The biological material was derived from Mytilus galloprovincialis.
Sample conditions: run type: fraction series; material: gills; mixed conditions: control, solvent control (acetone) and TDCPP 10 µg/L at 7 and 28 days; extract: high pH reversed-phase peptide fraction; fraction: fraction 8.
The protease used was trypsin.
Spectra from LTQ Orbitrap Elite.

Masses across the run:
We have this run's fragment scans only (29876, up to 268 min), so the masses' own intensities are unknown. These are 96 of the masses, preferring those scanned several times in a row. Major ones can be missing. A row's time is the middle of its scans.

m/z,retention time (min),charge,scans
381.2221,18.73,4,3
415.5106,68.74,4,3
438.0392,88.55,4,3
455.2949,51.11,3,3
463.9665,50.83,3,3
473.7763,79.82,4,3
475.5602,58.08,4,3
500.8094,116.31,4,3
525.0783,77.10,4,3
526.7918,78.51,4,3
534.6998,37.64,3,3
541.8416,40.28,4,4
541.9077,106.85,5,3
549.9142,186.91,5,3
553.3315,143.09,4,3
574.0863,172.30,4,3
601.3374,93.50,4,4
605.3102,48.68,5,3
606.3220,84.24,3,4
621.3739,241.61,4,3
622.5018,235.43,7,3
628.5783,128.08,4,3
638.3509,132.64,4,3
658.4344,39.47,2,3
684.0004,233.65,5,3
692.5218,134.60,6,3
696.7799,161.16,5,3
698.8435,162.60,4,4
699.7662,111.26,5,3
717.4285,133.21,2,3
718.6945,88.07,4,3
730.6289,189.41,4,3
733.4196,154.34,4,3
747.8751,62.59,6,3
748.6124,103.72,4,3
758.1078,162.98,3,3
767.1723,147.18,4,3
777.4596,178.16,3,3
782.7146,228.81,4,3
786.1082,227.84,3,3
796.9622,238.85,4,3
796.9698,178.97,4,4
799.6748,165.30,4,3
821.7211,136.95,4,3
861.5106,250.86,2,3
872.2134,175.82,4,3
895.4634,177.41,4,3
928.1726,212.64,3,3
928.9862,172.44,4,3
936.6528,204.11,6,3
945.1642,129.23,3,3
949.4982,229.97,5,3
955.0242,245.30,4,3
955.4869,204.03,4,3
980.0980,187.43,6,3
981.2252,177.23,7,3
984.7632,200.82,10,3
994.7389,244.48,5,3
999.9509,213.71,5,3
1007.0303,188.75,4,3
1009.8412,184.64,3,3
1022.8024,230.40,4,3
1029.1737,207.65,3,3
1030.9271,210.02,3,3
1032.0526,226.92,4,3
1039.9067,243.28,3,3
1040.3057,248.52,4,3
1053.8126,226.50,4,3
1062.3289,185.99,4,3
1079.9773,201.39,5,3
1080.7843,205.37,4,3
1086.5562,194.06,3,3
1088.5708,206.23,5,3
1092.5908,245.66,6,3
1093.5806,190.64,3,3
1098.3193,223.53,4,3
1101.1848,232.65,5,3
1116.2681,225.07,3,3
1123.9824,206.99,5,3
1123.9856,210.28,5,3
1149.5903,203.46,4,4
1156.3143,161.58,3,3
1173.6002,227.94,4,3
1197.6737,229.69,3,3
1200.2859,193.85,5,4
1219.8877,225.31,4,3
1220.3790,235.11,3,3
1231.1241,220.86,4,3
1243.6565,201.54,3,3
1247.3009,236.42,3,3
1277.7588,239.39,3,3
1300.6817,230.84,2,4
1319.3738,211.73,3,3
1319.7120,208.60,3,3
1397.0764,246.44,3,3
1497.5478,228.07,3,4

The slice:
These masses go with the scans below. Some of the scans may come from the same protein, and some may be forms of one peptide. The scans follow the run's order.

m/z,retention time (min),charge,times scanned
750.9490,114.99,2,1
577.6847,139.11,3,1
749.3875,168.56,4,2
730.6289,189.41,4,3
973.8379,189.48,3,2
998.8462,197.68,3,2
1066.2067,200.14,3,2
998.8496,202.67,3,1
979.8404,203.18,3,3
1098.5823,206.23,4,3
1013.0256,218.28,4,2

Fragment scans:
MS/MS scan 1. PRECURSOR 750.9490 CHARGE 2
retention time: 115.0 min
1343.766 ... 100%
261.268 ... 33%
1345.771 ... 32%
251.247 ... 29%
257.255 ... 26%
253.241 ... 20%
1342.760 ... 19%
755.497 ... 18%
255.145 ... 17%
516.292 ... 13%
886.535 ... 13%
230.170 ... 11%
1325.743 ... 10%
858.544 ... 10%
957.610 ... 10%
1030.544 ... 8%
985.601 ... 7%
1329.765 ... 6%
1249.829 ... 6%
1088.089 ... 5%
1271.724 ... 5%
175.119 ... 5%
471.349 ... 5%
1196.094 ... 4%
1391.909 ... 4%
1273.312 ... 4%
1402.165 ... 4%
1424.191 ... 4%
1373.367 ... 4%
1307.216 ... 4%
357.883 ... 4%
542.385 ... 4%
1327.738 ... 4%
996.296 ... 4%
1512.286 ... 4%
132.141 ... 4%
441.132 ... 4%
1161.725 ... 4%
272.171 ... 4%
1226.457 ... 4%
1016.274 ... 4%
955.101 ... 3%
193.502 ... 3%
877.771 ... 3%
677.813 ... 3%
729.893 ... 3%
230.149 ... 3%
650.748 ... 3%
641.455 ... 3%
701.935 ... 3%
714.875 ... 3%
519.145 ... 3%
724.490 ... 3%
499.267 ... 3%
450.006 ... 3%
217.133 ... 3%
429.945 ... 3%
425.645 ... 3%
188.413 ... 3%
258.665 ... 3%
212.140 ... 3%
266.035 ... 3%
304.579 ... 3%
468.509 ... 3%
Leading candidate: K(tmt)LAVNMVPFPR 45%; alternatively K(tmt)IAVNMVPFPR 45%
Identified fragments for the leading candidate: b5 (755.497), y2-NH3 (255.145), y4 (516.292), b6 (886.535), tag ion (230.170), a6 (858.544), a7 (957.610), y9 (1030.544), b7 (985.601), y1 (175.119), b2 (471.349), b3 (542.385), y2 (272.171), b4 (641.455), y4-NH3 (499.267)

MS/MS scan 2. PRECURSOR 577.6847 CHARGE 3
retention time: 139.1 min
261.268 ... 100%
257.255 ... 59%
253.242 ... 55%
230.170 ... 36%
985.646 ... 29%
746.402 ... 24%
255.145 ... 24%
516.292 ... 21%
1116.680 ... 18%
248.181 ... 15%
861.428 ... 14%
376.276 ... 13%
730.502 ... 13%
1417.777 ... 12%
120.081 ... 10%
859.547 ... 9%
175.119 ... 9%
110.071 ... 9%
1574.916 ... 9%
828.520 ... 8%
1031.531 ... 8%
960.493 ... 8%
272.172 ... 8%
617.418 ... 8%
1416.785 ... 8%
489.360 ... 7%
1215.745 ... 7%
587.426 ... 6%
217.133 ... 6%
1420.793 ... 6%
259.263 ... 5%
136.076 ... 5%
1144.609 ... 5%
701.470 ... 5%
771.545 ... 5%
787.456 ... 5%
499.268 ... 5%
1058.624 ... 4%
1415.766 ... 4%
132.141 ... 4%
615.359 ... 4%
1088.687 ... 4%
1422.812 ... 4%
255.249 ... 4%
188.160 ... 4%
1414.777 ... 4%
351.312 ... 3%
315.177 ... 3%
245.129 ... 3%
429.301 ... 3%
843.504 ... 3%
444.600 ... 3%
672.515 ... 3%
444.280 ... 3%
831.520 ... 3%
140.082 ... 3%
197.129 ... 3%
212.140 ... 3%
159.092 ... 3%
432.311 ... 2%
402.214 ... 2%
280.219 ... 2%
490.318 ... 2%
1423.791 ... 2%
Leading candidate: (tmt)-K(tmt)LAVN(deam)MVPFPR 50%; alternatively (tmt)-K(tmt)IAVN(deam)MVPFPR 50%
Identified fragments for the leading candidate: tag ion (230.170), b5 (985.646), y6 (746.402), y2-NH3 (255.145), y4 (516.292), b6 (1116.680), y7 (861.428), imm F (120.081), y1 (175.119), y9 (1031.531), y8 (960.493), y2 (272.172), b7 (1215.745), b1 (587.426), y10 (1144.609), b3 (771.545), y4-NH3 (499.268), y5 (615.359), a6 (1088.687), a2 (672.515), y3-NH3 (402.214)

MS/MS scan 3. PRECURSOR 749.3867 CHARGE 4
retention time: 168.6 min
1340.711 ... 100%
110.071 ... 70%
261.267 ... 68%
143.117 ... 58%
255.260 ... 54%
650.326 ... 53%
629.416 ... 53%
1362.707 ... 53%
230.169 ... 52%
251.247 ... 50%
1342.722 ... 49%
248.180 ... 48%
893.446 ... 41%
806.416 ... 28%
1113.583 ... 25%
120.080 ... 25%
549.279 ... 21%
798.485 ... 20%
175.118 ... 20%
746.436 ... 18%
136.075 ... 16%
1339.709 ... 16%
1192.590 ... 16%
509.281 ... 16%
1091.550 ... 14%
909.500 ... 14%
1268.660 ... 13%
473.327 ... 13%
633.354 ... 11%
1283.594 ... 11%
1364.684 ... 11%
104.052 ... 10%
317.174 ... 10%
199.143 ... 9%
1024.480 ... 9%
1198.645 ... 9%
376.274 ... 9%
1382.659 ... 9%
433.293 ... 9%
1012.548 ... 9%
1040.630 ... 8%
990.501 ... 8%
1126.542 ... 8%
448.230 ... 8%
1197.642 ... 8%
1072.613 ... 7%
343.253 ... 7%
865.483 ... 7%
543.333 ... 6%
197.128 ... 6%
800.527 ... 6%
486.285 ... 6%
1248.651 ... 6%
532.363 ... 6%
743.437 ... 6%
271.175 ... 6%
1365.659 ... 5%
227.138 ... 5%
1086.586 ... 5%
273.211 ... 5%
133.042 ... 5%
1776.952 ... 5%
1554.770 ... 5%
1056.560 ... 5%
Leading candidate: (tmt)-LTTPTYGDLNH(cam)LVSATMSGVTTC(cam)LR 55%; alternatively (tmt)-LTTPTYGD(cam)LNHLVSATMSGVTTC(cam)LR 15%
Identified fragments for the leading candidate: imm H (110.071), y5 (650.326), tag ion (230.169), y8 (893.446), y7 (806.416), y4 (549.279), y1 (175.118), imm Y (136.075), y12 (1283.594), imm M (104.052), y9 (1024.480), y13 (1382.659), y20++ (1126.542), y3 (448.230), b1 (343.253), b5 (743.437), y2-NH3 (271.175), y13-NH3 (1365.659), imm C(cam) (133.042)

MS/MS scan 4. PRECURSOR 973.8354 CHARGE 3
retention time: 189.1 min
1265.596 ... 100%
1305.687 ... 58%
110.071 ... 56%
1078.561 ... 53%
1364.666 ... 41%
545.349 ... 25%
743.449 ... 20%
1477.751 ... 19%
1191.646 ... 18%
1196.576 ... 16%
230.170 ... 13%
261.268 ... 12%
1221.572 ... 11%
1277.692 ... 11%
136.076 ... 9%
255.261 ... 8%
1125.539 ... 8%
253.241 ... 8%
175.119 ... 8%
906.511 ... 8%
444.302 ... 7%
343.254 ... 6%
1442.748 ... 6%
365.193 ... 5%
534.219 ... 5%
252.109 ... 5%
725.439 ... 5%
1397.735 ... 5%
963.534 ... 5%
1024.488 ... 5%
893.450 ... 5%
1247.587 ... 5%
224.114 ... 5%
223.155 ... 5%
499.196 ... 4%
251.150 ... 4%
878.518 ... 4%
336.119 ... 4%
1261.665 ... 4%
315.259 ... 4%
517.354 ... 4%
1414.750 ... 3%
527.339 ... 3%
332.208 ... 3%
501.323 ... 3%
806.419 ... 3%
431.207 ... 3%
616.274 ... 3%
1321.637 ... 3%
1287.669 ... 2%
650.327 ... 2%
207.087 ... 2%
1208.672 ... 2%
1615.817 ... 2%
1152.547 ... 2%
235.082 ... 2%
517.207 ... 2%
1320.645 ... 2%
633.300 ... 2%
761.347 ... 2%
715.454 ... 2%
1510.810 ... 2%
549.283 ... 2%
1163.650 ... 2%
Leading candidate: (tmt)-LTTPTYGDLNHLVS(-h2o)ATMSGVTTC(cam)LR 90%
Identified fragments: y12 (1265.596), b10 (1305.687), imm H (110.071), b8 (1078.561), y13 (1364.666), b3 (545.349), b5 (743.449), y14 (1477.751), b9 (1191.646), y11 (1196.576), tag ion (230.170), a10 (1277.692), imm Y (136.076), y10 (1125.539), y1 (175.119), b6 (906.511), b2 (444.302), b1 (343.254), b11 (1442.748), int LNH (365.193), int PTYGD (534.219), int NH (252.109), b5-H2O (725.439), b7 (963.534), y9 (1024.488), y8 (893.450), y12-H2O (1247.587), int NH-CO (224.114), int HL-CO (223.155), int HL (251.150), a6 (878.518), int YGD (336.119), a1 (315.259), a3 (517.354), a11 (1414.750), b3-H2O (527.339), y7 (806.419), y3-NH3 (431.207), b10-H2O (1287.669), y5 (650.327), y12++ (633.300), a5 (715.454), y4 (549.283), a9 (1163.650)

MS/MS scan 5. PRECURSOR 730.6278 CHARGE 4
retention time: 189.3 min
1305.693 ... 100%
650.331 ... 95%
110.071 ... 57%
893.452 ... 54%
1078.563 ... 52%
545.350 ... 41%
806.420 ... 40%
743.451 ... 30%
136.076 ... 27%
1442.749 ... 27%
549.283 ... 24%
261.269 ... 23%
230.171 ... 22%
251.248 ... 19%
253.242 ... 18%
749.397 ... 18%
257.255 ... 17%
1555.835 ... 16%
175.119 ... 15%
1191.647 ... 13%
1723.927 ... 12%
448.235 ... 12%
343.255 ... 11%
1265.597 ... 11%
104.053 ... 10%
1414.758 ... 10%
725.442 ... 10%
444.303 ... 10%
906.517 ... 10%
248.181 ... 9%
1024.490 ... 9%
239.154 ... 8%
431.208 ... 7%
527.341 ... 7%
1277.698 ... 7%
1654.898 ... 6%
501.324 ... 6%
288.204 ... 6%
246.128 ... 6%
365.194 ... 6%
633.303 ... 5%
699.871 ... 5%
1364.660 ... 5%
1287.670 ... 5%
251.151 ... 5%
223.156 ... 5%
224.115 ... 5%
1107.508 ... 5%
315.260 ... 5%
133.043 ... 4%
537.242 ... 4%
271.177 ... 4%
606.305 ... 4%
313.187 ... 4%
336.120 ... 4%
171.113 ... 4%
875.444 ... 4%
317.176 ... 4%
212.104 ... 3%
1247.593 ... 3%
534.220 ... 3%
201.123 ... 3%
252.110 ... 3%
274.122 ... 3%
The same neutral mass as scan 4, at another charge and at about the same time. The peaks in common include scan 4's y4, y5, y7, y8, y9, y12, y12++ and y13.
Leading candidate: (tmt)-LTTPTYGDLNHLVS(-h2o)ATMSGVTTC(cam)LR 65%; alternatively (tmt)-LTTPTYGDLNHLVSAT(-h2o)MSGVTTC(cam)LR 25%
Identified fragments for the leading candidate: b10 (1305.693), y5 (650.331), imm H (110.071), y8 (893.452), b8 (1078.563), b3 (545.350), y7 (806.420), b5 (743.451), imm Y (136.076), b11 (1442.749), y4 (549.283), tag ion (230.171), y6 (749.397), b12 (1555.835), y1 (175.119), b9 (1191.647), b14 (1723.927), y3 (448.235), b1 (343.255), y12 (1265.597), imm M (104.053), a11 (1414.758), b5-H2O (725.442), b2 (444.303), b6 (906.517), y9 (1024.490), y3-NH3 (431.208), b3-H2O (527.341), a10 (1277.698), b13 (1654.898), y2 (288.204), int C(cam)L-CO (246.128), int LNH (365.194), y12++ (633.303), y13 (1364.660), b10-H2O (1287.670), int HL (251.151), int HL-CO (223.156), int NH-CO (224.115), a1 (315.260), imm C(cam) (133.043), y2-NH3 (271.177), int YGD (336.120), y8-H2O (875.444), y12-H2O (1247.593), int PTYGD (534.220), int VT (201.123), int NH (252.110), int C(cam)L (274.122)

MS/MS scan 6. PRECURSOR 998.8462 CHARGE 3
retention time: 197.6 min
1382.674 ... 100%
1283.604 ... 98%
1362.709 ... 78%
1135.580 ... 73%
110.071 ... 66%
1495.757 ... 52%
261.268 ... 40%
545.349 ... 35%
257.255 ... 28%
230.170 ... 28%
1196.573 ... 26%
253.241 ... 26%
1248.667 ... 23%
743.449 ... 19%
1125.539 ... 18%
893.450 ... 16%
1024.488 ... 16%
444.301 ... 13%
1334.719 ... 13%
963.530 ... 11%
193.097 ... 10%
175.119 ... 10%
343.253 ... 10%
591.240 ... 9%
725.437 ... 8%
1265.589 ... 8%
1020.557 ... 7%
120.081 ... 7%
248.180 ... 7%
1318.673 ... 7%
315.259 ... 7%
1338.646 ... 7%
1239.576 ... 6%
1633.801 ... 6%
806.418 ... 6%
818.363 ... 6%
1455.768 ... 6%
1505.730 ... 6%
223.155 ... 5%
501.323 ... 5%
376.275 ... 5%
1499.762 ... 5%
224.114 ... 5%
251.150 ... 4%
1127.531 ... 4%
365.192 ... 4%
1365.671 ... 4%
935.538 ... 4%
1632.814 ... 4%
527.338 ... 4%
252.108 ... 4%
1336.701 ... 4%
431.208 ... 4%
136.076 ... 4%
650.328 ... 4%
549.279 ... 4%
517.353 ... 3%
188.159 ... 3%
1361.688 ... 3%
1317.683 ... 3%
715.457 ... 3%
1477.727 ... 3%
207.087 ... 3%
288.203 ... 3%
Compared with scan 4, the neutral mass is about 75.03 Da heavier. The peaks in common include scan 4's y1, y4, y5, y7, y8, y9, y10 and y11.
Leading candidate: (tmt)-LTTPTYGD(cam)LNHLVSATMSGVTTC(cam)LR 60%
Identified fragments: y13 (1382.674), y12 (1283.604), b10 (1362.709), b8 (1135.580), imm H (110.071), y14 (1495.757), b3 (545.349), tag ion (230.170), y11 (1196.573), b9 (1248.667), b5 (743.449), y10 (1125.539), y8 (893.450), y9 (1024.488), b2 (444.301), a10 (1334.719), b7 (963.530), y1 (175.119), b1 (343.253), int PTYGD(cam) (591.240), b5-H2O (725.437), y12-H2O (1265.589), a1 (315.259), y7 (806.418), int HL-CO (223.155), b11 (1499.762), int NH-CO (224.114), int HL (251.150), int LNH (365.192), a7 (935.538), y15 (1632.814), b3-H2O (527.338), int NH (252.108), y3-NH3 (431.208), imm Y (136.076), y5 (650.328), y4 (549.279), a3 (517.353), a5 (715.457), y2 (288.203)

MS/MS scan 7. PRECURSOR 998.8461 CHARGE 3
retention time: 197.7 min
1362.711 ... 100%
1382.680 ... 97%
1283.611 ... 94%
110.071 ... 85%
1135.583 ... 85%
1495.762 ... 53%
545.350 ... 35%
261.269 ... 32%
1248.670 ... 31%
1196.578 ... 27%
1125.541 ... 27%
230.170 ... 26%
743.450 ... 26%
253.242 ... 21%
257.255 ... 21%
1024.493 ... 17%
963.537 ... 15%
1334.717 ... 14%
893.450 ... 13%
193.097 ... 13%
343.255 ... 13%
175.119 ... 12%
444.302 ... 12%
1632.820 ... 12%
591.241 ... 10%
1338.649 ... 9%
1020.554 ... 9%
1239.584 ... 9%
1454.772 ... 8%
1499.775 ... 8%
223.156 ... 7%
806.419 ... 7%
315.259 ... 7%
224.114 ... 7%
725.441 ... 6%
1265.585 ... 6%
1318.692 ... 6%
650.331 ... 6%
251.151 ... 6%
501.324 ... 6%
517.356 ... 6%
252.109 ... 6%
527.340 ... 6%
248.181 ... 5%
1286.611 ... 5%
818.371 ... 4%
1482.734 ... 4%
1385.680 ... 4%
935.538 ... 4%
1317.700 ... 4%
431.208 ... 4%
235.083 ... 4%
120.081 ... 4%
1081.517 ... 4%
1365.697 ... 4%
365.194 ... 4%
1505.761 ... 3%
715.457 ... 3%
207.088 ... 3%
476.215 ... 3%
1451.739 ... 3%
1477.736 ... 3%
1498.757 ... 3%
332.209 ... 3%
Against scan 4, the neutral mass is about 75.03 Da heavier. Recurring here: scan 4's b7, y1, y5, y7, y8, y9, y10 and y11.
Leading candidate: (tmt)-LTTPTYGD(cam)LNHLVSATMSGVTTC(cam)LR 60%
Identified fragments: b10 (1362.711), y13 (1382.680), y12 (1283.611), imm H (110.071), b8 (1135.583), y14 (1495.762), b3 (545.350), b9 (1248.670), y11 (1196.578), y10 (1125.541), tag ion (230.170), b5 (743.450), y9 (1024.493), b7 (963.537), a10 (1334.717), y8 (893.450), b1 (343.255), y1 (175.119), b2 (444.302), y15 (1632.820), int PTYGD(cam) (591.241), b11 (1499.775), int HL-CO (223.156), y7 (806.419), a1 (315.259), int NH-CO (224.114), b5-H2O (725.441), y5 (650.331), int HL (251.151), a3 (517.356), int NH (252.109), b3-H2O (527.340), b11-NH3 (1482.734), a7 (935.538), y3-NH3 (431.208), int LNH (365.194), a5 (715.457), int TTC(cam)L (476.215)

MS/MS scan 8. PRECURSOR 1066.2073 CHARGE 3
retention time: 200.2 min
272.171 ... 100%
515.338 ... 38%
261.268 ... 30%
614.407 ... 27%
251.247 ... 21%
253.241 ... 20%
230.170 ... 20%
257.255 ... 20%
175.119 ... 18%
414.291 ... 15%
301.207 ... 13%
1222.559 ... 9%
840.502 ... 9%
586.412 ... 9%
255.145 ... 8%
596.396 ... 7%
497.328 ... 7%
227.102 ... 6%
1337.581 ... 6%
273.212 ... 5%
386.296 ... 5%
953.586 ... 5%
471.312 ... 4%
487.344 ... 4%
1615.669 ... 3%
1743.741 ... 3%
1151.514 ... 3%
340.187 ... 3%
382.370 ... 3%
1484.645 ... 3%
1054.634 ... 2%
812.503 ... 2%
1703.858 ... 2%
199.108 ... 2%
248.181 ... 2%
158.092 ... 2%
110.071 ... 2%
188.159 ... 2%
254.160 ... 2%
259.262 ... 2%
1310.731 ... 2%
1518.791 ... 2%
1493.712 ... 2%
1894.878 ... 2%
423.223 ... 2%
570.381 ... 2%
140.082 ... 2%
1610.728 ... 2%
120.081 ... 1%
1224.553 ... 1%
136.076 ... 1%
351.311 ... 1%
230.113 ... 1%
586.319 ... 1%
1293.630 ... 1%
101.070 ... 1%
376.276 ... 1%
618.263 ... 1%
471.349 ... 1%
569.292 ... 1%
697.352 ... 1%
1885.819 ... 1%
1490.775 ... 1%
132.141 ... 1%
Leading candidate: (tmt)-ALTVPELTQQMFDAK(tmt)NMMAAC(cam)DPR 99%
Identified fragments: y2 (272.171), b3 (515.338), b4 (614.407), tag ion (230.170), y1 (175.119), b2 (414.291), b1 (301.207), b6 (840.502), a4 (586.412), y2-NH3 (255.145), b4-H2O (596.396), b3-H2O (497.328), int PE (227.102), a1 (273.212), a2 (386.296), b7 (953.586), a3 (487.344), int PEL (340.187), b8 (1054.634), a6 (812.503), int PE-CO (199.108), y1-NH3 (158.092), y2-H2O (254.160), y11 (1493.712), imm F (120.081), int TQ (230.113), imm Q (101.070), y5 (618.263), int PELTQ (569.292), int PELTQQ (697.352)

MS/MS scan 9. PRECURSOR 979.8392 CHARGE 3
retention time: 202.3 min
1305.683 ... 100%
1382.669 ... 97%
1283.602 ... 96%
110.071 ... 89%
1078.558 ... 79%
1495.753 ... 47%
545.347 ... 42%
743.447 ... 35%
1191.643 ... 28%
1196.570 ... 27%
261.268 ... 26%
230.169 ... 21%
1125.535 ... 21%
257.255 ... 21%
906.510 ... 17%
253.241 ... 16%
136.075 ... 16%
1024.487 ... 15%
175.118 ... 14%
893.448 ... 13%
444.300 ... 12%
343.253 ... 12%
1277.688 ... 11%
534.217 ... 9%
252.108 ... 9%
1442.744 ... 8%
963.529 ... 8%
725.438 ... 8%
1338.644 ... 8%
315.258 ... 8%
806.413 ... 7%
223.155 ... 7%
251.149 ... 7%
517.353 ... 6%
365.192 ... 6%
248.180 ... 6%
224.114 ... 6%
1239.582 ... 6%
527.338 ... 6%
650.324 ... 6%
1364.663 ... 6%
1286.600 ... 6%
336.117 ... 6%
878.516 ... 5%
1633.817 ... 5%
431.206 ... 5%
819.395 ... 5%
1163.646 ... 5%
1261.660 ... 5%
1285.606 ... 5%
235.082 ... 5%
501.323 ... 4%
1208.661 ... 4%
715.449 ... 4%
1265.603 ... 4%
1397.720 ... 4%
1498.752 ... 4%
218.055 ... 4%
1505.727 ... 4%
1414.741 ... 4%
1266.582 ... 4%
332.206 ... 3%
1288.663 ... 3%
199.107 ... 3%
Against scan 4, the neutral mass is about 18.01 Da heavier. Shared peaks include scan 4's b11, y1, y5, y7, y8, y9, y10 and y11. Shifted by that mass: that scan's y12 to 1283.602, y13 to 1382.669, y14 to 1495.753.
Leading candidate: (tmt)-LTTPTYGDLNHLVSATMSGVTTC(cam)LR 99%
Identified fragments: b10 (1305.683), y13 (1382.669), y12 (1283.602), imm H (110.071), b8 (1078.558), y14 (1495.753), b3 (545.347), b5 (743.447), b9 (1191.643), y11 (1196.570), tag ion (230.169), y10 (1125.535), b6 (906.510), imm Y (136.075), y9 (1024.487), y1 (175.118), y8 (893.448), b2 (444.300), b1 (343.253), a10 (1277.688), int PTYGD (534.217), int NH (252.108), b11 (1442.744), b7 (963.529), b5-H2O (725.438), a1 (315.258), y7 (806.413), int HL-CO (223.155), int HL (251.149), a3 (517.353), int LNH (365.192), int NH-CO (224.114), b3-H2O (527.338), y5 (650.324), y13-H2O (1364.663), int YGD (336.117), a6 (878.516), y3-NH3 (431.206), a9 (1163.646), a5 (715.449), y12-H2O (1265.603), a11 (1414.741), y12-NH3 (1266.582), b10-NH3 (1288.663), int TP (199.107)

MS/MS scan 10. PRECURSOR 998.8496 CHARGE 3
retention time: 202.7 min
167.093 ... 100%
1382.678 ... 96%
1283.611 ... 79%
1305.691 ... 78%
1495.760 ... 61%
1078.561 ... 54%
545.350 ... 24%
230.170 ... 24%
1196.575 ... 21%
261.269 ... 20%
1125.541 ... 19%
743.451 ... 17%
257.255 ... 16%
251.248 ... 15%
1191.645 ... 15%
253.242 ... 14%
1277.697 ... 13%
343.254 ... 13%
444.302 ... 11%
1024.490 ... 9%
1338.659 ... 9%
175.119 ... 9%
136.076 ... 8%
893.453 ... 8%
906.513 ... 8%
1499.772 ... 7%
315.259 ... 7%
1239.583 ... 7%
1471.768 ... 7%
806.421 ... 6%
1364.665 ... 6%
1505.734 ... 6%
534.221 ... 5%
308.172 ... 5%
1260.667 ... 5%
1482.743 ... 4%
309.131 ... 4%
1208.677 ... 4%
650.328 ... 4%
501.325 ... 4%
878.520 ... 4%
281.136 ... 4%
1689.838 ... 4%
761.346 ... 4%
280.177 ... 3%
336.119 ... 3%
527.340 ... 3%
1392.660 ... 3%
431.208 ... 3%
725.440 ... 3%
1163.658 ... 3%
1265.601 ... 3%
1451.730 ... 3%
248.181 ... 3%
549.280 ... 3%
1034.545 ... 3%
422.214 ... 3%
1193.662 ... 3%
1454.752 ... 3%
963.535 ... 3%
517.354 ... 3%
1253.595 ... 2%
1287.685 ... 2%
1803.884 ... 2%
Compared with scan 9, this peptide measures about 57.03 Da heavier. The peaks in common include scan 9's y7, y8, y9, y10, y11, y12, y13 and y14. Moved by the same mass: that scan's b11 to 1499.772.
Leading candidate: (tmt)-LTTPTYGDLNH(cam)LVSATMSGVTTC(cam)LR 90%
Identified fragments: y13 (1382.678), y12 (1283.611), b10 (1305.691), y14 (1495.760), b8 (1078.561), b3 (545.350), tag ion (230.170), y11 (1196.575), y10 (1125.541), b5 (743.451), b9 (1191.645), a10 (1277.697), b1 (343.254), b2 (444.302), y9 (1024.490), y1 (175.119), imm Y (136.076), y8 (893.453), b6 (906.513), b11 (1499.772), a1 (315.259), a11 (1471.768), y7 (806.421), y13-H2O (1364.665), int PTYGD (534.221), int H(cam)L (308.172), b11-NH3 (1482.743), int NH(cam) (309.131), y5 (650.328), a6 (878.520), int NH(cam)-CO (281.136), y15 (1689.838), int H(cam)L-CO (280.177), int YGD (336.119), b3-H2O (527.340), y3-NH3 (431.208), b5-H2O (725.440), a9 (1163.658), y12-H2O (1265.601), y4 (549.280), int LNH(cam) (422.214), b7 (963.535), a3 (517.354), b10-H2O (1287.685), y16 (1803.884)

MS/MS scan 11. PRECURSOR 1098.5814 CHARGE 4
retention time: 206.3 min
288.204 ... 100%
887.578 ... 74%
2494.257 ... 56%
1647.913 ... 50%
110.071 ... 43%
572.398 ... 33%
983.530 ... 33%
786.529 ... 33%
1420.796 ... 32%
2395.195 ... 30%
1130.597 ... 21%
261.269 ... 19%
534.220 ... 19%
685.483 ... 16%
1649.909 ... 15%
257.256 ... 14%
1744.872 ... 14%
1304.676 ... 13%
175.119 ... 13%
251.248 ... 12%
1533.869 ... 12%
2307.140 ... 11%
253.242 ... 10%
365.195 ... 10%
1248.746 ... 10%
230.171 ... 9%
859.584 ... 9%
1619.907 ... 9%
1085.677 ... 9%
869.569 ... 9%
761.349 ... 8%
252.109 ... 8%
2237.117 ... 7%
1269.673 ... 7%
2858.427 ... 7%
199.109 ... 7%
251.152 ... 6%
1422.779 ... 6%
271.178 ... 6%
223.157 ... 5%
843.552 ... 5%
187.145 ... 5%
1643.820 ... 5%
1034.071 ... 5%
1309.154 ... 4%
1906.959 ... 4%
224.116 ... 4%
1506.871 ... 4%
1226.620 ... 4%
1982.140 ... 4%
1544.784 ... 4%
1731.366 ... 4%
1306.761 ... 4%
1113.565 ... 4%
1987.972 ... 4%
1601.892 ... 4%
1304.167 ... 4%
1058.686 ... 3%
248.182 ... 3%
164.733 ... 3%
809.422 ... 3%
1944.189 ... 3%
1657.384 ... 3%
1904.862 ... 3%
Leading candidate: TLK(tmt)LTTPTYGDLNHLVSATMSGVTTC(cam)LRFPGQLNADLR 90%
Identified fragments: y2 (288.204), b6 (887.578), y23 (2494.257), b13 (1647.913), imm H (110.071), b3 (572.398), y9 (983.530), b5 (786.529), b11 (1420.796), y22 (2395.195), y10 (1130.597), int PTYGD (534.220), b4 (685.483), y15-NH3 (1744.872), y1 (175.119), b12 (1533.869), int LNH (365.195), b9 (1248.746), tag ion (230.171), a6 (859.584), b8 (1085.677), b6-H2O (869.569), int NH (252.109), y20 (2237.117), y11-NH3 (1269.673), y26 (2858.427), int TP (199.109), int HL (251.152), y2-NH3 (271.178), int HL-CO (223.157), a2 (187.145), b17-NH3++ (1034.071), int NH-CO (224.116), y10-NH3 (1113.565), y24++ (1304.167)

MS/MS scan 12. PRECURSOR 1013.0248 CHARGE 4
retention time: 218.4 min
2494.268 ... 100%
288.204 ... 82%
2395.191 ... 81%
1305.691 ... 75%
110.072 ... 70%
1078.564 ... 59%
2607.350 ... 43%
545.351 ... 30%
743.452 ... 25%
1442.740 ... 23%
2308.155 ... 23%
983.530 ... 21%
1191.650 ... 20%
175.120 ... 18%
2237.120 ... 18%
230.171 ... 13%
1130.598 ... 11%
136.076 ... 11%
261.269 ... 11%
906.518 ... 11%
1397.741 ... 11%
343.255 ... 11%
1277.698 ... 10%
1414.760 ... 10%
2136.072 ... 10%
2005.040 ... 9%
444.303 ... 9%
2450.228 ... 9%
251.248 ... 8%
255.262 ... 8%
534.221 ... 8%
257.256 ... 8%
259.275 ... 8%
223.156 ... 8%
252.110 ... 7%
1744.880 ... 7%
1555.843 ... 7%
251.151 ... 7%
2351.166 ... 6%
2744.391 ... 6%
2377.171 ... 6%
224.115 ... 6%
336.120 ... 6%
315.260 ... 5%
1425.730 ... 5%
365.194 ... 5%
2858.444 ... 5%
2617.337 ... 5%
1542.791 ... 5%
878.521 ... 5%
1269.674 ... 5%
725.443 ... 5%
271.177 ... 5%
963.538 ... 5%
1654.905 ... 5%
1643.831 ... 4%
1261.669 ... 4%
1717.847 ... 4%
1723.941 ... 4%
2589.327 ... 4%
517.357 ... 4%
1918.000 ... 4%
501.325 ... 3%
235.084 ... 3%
Relative to scan 11, this peptide measures about 342.23 Da lighter. The peaks in common include that scan's y1, y2, y9, y10, y20, y22, y23 and y26. Moved by the same mass: scan 11's b4 to 343.255 (b1 here), b5 to 444.303 (b2 here), b6 to 545.351 (b3 here), b8 to 743.452 (b5 here), b9 to 906.518 (b6 here).
Leading candidate: (tmt)-LTTPTYGDLNHLVSATMSGVTTC(cam)LRFPGQLNADLR 98%
Identified fragments: y23 (2494.268), y2 (288.204), y22 (2395.191), b10 (1305.691), imm H (110.072), b8 (1078.564), y24 (2607.350), b3 (545.351), b5 (743.452), b11 (1442.740), y21 (2308.155), y9 (983.530), b9 (1191.650), y1 (175.120), y20 (2237.120), tag ion (230.171), y10 (1130.598), imm Y (136.076), b6 (906.518), b1 (343.255), a10 (1277.698), a11 (1414.760), y19 (2136.072), y18 (2005.040), b2 (444.303), int PTYGD (534.221), int HL-CO (223.156), int NH (252.110), y15-NH3 (1744.880), b12 (1555.843), int HL (251.151), y25 (2744.391), y22-H2O (2377.171), int NH-CO (224.115), int YGD (336.120), a1 (315.260), b11-NH3 (1425.730), int LNH (365.194), y26 (2858.444), y13-NH3 (1542.791), a6 (878.521), y11-NH3 (1269.674), b5-H2O (725.443), y2-NH3 (271.177), b7 (963.538), b13 (1654.905), y14-NH3 (1643.831), b14-H2O (1723.941), y24-H2O (2589.327), a3 (517.357), y17 (1918.000)

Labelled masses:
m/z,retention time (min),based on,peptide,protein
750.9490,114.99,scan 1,K(tmt)LAVNMVPFPR (I or L uncertain),Tubulin beta chain (A0A8B6EYF6)
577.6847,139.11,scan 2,(tmt)-K(tmt)LAVN(deam)MVPFPR (I or L uncertain),Tubulin beta chain (A0A8B6EYF6)
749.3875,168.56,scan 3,(tmt)-LTTPTYGDLNH(cam)LVSATMSGVTTC(cam)LR (uncertain),"Tubulin beta chain (A0A8B6EYF6), if the peptide is right"
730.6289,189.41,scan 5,(tmt)-LTTPTYGDLNHLVS(-h2o)ATMSGVTTC(cam)LR (site uncertain),Tubulin beta chain (A0A8B6EYF6)
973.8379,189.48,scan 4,(tmt)-LTTPTYGDLNHLVS(-h2o)ATMSGVTTC(cam)LR,Tubulin beta chain (A0A8B6EYF6)
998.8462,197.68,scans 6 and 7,(tmt)-LTTPTYGD(cam)LNHLVSATMSGVTTC(cam)LR (uncertain),"Tubulin beta chain (A0A8B6EYF6), if the peptide is right"
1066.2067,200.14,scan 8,(tmt)-ALTVPELTQQMFDAK(tmt)NMMAAC(cam)DPR,Tubulin beta chain (A0A8B6EYF6)
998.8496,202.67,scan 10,(tmt)-LTTPTYGDLNH(cam)LVSATMSGVTTC(cam)LR,Tubulin beta chain (A0A8B6EYF6)
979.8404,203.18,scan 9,(tmt)-LTTPTYGDLNHLVSATMSGVTTC(cam)LR,Tubulin beta chain (A0A8B6EYF6)
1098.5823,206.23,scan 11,TLK(tmt)LTTPTYGDLNHLVSATMSGVTTC(cam)LRFPGQLNADLR,Tubulin beta chain (A0A8B6EYF6)
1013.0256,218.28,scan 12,(tmt)-LTTPTYGDLNHLVSATMSGVTTC(cam)LRFPGQLNADLR,Tubulin beta chain (A0A8B6EYF6)

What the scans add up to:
- Scans 1, 2, 4, 5, 8, 9, 10, 11 and 12: 5 peptides of Tubulin beta chain (MGAL_10B065237, A0A8B6EYF6). These scans cover residues 214-262 and 283-306 of its 447 residues. Scans 3, 6 and 7 may belong here too.